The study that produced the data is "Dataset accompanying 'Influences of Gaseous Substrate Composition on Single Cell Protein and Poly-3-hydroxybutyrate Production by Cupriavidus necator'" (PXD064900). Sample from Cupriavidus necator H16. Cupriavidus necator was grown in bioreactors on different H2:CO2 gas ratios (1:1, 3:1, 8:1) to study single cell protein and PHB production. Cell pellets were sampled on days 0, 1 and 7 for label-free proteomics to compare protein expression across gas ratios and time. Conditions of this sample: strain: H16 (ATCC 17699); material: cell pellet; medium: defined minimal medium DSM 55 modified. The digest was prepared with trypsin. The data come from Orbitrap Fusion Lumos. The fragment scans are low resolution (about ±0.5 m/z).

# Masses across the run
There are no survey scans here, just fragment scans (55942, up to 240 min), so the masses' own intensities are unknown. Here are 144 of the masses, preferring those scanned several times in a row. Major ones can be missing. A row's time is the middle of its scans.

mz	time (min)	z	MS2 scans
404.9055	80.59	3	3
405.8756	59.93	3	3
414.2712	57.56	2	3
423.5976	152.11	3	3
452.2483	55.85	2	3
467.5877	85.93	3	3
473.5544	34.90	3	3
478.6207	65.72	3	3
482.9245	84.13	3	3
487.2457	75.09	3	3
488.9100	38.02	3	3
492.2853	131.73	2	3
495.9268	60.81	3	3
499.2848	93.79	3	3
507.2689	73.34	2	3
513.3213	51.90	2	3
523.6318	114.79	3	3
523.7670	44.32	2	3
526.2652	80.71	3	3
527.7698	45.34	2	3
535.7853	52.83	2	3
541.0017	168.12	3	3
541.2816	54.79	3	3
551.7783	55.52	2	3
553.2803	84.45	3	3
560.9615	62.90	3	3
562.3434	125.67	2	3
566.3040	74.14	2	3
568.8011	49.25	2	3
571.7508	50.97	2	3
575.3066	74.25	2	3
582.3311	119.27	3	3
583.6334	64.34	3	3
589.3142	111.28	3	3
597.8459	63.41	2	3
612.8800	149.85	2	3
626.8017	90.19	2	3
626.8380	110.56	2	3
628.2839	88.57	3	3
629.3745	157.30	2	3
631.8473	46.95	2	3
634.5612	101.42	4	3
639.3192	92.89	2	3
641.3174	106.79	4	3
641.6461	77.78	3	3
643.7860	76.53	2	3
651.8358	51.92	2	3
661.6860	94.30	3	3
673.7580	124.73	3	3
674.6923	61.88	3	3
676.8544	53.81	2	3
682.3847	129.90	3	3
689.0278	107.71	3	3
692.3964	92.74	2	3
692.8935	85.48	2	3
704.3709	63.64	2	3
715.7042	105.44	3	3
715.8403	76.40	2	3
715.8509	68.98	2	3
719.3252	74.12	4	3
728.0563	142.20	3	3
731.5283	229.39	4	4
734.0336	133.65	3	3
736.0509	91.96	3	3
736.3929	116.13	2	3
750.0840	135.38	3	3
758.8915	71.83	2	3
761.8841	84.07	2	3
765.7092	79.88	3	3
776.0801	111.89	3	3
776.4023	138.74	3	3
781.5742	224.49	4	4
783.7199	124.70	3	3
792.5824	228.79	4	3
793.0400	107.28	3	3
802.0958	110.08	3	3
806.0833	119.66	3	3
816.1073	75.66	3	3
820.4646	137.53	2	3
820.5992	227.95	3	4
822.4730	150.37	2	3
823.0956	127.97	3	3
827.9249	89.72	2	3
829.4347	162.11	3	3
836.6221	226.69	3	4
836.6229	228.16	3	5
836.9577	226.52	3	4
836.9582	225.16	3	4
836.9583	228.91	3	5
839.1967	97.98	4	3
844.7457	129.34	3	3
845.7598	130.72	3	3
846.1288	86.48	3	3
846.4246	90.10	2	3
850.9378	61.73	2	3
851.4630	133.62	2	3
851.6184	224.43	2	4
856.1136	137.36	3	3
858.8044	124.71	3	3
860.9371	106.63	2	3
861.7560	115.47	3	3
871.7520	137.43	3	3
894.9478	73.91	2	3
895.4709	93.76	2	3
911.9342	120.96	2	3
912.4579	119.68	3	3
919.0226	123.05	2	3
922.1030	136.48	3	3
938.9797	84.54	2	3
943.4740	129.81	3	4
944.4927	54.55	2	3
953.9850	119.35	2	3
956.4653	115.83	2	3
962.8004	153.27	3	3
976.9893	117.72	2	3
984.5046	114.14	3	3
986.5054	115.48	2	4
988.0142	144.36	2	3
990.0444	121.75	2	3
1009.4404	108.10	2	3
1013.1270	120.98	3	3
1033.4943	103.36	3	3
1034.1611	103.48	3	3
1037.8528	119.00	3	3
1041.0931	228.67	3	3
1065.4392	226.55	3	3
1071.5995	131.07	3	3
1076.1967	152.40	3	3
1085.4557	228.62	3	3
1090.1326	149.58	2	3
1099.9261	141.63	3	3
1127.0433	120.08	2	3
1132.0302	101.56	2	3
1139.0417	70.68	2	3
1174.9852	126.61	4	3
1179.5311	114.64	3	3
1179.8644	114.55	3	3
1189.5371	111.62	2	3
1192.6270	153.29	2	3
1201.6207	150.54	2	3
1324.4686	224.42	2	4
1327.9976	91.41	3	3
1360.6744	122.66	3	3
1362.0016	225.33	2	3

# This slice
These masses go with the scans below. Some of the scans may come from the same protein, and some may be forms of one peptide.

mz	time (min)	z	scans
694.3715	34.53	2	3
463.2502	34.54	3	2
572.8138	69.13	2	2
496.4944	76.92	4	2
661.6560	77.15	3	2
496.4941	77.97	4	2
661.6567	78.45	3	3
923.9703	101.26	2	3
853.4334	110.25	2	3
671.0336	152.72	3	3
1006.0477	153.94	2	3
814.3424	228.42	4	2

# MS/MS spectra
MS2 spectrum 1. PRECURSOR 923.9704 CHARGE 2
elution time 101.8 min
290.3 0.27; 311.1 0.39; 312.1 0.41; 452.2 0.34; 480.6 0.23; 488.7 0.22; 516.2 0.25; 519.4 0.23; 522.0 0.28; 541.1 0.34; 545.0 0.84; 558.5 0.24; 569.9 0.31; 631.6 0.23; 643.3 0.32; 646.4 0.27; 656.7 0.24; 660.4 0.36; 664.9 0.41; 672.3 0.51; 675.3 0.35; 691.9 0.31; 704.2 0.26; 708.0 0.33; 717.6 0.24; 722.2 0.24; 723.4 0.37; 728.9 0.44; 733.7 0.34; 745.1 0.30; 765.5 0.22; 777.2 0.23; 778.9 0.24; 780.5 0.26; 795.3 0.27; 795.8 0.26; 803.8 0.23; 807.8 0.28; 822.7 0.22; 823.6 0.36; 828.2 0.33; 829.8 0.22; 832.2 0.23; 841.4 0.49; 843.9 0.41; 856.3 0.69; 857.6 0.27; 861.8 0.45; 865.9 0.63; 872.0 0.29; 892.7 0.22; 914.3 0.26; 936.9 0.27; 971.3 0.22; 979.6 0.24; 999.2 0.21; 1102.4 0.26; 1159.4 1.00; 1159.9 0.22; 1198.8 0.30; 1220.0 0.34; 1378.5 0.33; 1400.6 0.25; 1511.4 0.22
Interpretation: IAPNYEGPVVYVPDASR (fairly confident)
Labelled peaks:
y5	545.0
y10	1102.4
y11	1159.4
y15^2+	832.2
b7	745.1
y13-18^2+ or a7	717.6

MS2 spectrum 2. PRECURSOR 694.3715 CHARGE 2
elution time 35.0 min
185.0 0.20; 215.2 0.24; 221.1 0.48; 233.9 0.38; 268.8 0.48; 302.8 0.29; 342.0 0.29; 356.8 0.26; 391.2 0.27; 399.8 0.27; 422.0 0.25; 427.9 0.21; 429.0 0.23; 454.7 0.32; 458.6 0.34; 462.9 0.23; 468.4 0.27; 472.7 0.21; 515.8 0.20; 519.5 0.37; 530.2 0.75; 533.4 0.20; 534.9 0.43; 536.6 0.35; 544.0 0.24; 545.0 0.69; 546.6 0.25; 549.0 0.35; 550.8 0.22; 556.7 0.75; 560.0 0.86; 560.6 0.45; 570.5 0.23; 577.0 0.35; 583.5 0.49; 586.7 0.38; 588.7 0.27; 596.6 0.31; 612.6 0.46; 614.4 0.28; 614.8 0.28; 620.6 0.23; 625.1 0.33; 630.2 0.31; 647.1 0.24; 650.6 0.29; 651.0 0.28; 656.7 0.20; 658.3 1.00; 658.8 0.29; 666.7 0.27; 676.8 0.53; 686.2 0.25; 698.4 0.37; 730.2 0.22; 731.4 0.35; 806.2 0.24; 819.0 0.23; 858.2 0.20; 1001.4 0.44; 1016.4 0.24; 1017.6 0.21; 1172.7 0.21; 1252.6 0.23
Interpretation: M(ox)QLNNLKPAAGSK (fairly confident)
Labelled peaks:
y2	233.9
y6	530.2
y7	658.3
y11^2+	556.7
b6	730.2
b7	858.2

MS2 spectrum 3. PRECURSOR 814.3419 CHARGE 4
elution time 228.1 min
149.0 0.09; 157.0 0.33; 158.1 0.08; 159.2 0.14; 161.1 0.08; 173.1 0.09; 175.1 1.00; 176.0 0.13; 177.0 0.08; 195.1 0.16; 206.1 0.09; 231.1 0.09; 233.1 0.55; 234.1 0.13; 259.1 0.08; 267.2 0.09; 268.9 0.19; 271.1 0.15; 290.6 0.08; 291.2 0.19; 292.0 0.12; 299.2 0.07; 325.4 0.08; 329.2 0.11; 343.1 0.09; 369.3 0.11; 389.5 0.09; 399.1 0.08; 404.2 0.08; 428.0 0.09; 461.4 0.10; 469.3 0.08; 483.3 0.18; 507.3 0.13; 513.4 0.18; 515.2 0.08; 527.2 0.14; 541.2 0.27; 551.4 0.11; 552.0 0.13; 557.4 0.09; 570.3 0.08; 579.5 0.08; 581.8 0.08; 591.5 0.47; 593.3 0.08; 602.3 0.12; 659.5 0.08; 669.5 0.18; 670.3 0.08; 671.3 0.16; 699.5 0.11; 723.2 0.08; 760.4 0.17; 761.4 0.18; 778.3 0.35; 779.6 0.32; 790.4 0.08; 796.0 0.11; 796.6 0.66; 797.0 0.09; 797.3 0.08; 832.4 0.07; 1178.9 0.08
Interpretation: unknown

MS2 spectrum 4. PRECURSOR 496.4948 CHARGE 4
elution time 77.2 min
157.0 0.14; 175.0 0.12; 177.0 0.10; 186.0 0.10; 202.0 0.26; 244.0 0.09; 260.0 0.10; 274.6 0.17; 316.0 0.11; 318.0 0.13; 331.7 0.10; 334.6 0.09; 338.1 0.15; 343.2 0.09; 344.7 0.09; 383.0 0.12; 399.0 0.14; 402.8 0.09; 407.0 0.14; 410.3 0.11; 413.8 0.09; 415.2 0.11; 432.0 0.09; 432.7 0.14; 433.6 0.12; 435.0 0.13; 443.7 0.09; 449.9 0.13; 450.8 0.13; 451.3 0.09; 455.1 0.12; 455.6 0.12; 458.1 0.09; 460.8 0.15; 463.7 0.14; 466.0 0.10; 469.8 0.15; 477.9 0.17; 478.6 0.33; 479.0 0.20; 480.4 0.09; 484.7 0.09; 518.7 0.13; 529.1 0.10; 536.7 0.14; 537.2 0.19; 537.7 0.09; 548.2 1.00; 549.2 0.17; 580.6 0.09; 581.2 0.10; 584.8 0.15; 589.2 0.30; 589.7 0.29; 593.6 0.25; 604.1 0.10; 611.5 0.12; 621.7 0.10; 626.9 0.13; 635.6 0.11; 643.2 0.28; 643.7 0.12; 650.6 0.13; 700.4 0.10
Interpretation: SGGFHKVGFEGGQM(ox)PLYR (fairly confident)
Labelled peaks:
y1	175.0
y2	338.1
y3	451.3
y4	548.2
b3	202.0
y4 isotope	549.2

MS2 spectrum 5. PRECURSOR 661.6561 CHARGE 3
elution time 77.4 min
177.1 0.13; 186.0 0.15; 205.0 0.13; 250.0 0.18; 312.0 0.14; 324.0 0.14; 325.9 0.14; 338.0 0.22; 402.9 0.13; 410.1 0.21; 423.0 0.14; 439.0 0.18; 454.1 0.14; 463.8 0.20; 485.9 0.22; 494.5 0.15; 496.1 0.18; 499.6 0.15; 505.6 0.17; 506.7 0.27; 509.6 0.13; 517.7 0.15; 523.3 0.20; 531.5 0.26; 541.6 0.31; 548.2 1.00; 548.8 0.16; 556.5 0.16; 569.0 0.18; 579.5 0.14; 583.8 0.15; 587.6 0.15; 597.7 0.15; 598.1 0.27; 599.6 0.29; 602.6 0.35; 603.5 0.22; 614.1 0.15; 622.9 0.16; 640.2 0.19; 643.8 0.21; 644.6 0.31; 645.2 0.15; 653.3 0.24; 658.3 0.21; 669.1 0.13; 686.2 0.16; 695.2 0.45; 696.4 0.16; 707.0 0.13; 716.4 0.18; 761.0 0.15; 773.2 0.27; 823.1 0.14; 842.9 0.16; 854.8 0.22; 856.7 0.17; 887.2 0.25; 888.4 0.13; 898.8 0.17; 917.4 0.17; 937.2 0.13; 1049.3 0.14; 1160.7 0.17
Interpretation: SGGFHKVGFEGGQM(ox)PLYR (fairly confident)
Labelled peaks:
y2	338.0
y4	548.2
y5	695.2
y8	937.2
b5	485.9
b6	614.1
b9	917.4
b13^2+	644.6
y6 or b16^2+	823.1
y5 isotope	696.4

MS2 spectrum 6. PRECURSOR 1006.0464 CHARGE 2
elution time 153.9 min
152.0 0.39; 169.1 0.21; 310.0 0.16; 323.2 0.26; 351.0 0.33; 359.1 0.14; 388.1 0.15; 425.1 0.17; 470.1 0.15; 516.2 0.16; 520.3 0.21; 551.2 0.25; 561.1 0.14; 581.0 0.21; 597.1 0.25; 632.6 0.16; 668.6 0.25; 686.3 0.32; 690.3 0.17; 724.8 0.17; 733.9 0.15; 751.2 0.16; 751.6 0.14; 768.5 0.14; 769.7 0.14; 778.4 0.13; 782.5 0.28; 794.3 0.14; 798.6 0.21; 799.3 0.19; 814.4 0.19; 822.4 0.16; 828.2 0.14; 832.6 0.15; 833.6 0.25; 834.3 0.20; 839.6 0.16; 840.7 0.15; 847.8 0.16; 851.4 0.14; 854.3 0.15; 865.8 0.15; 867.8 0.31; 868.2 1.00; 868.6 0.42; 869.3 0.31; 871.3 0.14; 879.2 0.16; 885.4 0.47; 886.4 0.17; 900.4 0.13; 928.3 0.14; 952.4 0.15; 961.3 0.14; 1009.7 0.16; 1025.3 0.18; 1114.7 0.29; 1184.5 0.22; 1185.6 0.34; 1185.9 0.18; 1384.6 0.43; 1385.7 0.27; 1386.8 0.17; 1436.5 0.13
Interpretation: EFPGPVTVAEVAQGIGAGLAK (fairly confident)
Labelled peaks:
y4	388.1
y6	516.2
y8	686.3
y9	814.4
y10	885.4
y13	1184.5
y15	1384.6
y19^2+	868.2
a8	799.3
y10 isotope	886.4
y15 isotope	1385.7

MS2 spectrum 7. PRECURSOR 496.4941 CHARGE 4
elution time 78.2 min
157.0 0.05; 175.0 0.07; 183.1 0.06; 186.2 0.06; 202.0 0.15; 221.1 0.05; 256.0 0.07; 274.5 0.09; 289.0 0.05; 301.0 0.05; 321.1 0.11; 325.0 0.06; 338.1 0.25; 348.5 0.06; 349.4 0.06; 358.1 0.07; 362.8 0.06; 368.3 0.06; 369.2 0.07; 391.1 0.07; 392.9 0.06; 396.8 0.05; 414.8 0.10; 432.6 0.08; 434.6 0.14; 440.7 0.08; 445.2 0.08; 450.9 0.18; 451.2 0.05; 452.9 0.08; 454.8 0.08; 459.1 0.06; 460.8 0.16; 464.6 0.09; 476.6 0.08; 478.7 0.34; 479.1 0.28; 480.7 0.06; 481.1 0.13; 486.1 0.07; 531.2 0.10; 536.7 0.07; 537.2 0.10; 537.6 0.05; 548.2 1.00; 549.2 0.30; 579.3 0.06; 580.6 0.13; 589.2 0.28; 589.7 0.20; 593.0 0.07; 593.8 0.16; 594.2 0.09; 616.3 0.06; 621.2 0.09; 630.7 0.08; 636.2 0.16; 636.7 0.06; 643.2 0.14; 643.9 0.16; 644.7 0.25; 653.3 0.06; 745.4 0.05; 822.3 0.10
The same neutral mass as scan 5, in a different charge state. Recurring here: that scan's b5, b13^2+, y2 and y4.
Interpretation: SGGFHKVGFEGGQM(ox)PLYR (confident)
Labelled peaks:
y1	175.0
y2	338.1
y3	451.2
y4	548.2
y4^2+	274.5
y7^2+	440.7
b3	202.0
b5	486.1
b9^2+	459.1
b12^2+	580.6
b13^2+	644.7
y1-18	157.0
y4-17	531.2
y2-17 or a4	321.1
y4 isotope	549.2

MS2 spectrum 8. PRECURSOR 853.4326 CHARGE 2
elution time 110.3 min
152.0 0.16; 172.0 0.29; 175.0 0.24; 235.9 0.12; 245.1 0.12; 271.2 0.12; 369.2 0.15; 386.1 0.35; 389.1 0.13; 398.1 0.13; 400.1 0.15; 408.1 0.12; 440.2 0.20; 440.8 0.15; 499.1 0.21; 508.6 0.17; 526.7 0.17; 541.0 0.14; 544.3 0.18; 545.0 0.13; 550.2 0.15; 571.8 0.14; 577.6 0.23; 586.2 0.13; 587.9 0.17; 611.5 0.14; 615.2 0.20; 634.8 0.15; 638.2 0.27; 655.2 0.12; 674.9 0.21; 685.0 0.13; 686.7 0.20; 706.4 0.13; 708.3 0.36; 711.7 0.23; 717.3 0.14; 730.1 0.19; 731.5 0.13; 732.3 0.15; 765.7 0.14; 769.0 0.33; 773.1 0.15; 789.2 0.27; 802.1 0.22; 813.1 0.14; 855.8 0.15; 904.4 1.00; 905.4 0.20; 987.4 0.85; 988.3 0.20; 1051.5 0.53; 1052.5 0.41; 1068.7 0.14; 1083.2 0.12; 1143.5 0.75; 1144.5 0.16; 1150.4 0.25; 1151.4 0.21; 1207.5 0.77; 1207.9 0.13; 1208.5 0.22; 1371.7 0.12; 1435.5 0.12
Interpretation: GNVDLGVM(ox)PVSAFVER (confident)
Labelled peaks:
y1	175.0
y4	550.2
y6	708.3
y8	904.4
y9	1051.5
y10	1150.4
y11	1207.5
y13	1435.5
b2	172.0
b3	271.2
b4	386.1
b5	499.1
b7	655.2
b8	802.1
y7-18	789.2
b4-17	369.2
b7-17	638.2
y8 isotope	905.4
y9 isotope	1052.5
y10 isotope	1151.4

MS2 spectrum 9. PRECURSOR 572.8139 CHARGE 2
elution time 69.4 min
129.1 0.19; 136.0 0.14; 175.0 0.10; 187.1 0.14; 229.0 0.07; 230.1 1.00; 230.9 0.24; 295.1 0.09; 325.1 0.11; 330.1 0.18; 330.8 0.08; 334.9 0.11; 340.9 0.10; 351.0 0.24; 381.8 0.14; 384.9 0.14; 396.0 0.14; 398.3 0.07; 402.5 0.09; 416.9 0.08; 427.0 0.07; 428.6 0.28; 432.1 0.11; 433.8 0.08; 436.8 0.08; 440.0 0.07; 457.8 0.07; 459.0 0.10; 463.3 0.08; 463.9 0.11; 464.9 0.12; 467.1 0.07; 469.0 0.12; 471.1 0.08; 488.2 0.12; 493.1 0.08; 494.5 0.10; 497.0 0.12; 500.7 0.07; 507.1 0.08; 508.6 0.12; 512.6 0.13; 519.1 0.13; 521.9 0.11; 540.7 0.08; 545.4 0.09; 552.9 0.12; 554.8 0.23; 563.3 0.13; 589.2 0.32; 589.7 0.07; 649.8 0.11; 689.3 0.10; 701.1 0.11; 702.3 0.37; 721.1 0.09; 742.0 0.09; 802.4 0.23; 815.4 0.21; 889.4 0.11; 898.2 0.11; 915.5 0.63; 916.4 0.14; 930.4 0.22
Interpretation: LTDIITPSER (fairly confident)
Labelled peaks:
y1	175.0
y4	488.2
y5	589.2
y5^2+	295.1
y6	702.3
y7	815.4
y8	930.4
b3	330.1
y4-17	471.1
a2	187.1

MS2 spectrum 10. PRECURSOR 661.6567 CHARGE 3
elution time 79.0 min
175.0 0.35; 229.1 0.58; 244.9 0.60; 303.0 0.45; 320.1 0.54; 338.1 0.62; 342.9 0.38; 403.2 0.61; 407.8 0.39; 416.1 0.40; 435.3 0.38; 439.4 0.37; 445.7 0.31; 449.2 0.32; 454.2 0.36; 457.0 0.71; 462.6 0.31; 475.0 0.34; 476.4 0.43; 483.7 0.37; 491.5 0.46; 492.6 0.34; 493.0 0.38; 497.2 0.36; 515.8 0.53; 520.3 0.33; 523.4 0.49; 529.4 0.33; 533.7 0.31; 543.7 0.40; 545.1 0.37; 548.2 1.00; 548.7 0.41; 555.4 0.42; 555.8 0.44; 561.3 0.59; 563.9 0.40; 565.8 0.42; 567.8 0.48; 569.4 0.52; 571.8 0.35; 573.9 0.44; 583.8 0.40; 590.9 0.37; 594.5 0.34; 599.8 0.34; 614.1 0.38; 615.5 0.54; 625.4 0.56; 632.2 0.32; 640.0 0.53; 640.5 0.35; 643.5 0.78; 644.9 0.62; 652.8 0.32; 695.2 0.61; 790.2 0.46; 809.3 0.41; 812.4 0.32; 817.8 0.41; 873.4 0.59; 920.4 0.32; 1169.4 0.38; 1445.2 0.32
The same neutral mass as scan 7, at another charge. Shared peaks include scan 7's b13^2+, y1, y2 and y4.
Interpretation: SGGFHKVGFEGGQM(ox)PLYR (confident)
Labelled peaks:
y1	175.0
y2	338.1
y4	548.2
y5	695.2
y9^2+	533.7
y14^2+	817.8
b6	614.1
b13^2+	644.9

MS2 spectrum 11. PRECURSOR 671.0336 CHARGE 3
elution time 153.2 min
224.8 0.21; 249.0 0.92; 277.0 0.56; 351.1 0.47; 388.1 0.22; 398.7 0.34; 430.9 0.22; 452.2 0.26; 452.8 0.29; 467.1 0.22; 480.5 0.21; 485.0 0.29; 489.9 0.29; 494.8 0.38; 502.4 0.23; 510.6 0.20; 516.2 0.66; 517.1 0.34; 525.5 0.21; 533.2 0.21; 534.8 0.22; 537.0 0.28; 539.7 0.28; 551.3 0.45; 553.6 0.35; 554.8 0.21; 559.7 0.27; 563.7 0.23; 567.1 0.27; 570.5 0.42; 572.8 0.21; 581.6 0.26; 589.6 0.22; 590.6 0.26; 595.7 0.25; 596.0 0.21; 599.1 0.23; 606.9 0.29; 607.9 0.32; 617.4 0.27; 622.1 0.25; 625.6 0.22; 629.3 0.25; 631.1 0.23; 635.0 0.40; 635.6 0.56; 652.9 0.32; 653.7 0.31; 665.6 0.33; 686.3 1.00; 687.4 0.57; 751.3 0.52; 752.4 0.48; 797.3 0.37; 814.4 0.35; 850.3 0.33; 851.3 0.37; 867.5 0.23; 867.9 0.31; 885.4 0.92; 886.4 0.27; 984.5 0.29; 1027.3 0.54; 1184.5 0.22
The same neutral mass as scan 6, in a different charge state. The peaks in common include scan 6's y4, y6, y8, y9, y10, y13 and y19^2+.
Interpretation: EFPGPVTVAEVAQGIGAGLAK (confident)
Labelled peaks:
y4	388.1
y6	516.2
y7	629.3
y8	686.3
y9	814.4
y10	885.4
y11	984.5
y13	1184.5
y19^2+	867.9
b2	277.0
b10	1027.3
b11^2+	563.7
b11-18^2+	554.8
a2	249.0
y8 isotope	687.4
y10 isotope	886.4

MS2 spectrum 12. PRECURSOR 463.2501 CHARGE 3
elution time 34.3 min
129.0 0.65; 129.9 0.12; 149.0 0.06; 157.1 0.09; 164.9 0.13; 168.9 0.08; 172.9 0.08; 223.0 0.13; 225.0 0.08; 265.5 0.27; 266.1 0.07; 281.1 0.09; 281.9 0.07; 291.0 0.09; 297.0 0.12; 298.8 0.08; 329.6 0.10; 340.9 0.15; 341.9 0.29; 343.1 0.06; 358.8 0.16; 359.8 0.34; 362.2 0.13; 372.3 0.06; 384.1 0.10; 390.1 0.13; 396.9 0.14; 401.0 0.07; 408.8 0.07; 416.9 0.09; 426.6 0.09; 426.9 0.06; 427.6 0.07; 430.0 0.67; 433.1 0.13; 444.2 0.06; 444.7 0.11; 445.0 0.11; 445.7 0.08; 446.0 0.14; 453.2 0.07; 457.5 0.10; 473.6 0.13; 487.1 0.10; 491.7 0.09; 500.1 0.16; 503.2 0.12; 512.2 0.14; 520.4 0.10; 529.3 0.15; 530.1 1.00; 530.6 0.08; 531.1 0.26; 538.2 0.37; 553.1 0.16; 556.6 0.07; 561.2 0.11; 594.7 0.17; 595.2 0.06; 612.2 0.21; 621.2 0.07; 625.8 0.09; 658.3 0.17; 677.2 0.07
The same neutral mass as scan 2, at another charge. The peaks in common include scan 2's y6, y7 and y11^2+.
Interpretation: M(ox)QLNNLKPAAGSK (confident)
Labelled peaks:
y3	291.0
y4	362.2
y5	433.1
y6	530.1
y6^2+	265.5
y7	658.3
y7^2+	329.6
y10^2+	500.1
y11^2+	556.6
b4	503.2
b7^2+	430.0
y1-18	129.0

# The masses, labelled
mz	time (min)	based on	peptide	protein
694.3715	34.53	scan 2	M(ox)QLNNLKPAAGSK	rplO
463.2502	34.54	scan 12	M(ox)QLNNLKPAAGSK	rplO
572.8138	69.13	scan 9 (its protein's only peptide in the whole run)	LTDIITPSER	fliN (rests on one peptide)
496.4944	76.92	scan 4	SGGFHKVGFEGGQM(ox)PLYR	rplO
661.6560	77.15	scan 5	SGGFHKVGFEGGQM(ox)PLYR	rplO
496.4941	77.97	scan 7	SGGFHKVGFEGGQM(ox)PLYR	rplO
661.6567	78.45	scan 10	SGGFHKVGFEGGQM(ox)PLYR	rplO
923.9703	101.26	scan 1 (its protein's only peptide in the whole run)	IAPNYEGPVVYVPDASR	metH (rests on one peptide)
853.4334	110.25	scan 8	GNVDLGVM(ox)PVSAFVER	thrS
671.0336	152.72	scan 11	EFPGPVTVAEVAQGIGAGLAK	thrS
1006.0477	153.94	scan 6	EFPGPVTVAEVAQGIGAGLAK	thrS
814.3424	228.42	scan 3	unassigned	-

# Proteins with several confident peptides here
- Scans 2, 4, 5, 7, 10 and 12: 2 peptides of Large ribosomal subunit protein uL15 (rplO, Q0K638). These scans cover residues 1-13 and 42-59 of its 144 residues.
- Scans 6, 8 and 11: 2 peptides of Threonine--tRNA ligase (thrS, Q0KBZ3). These scans cover residues 13-33 and 611-626 of its 635 residues.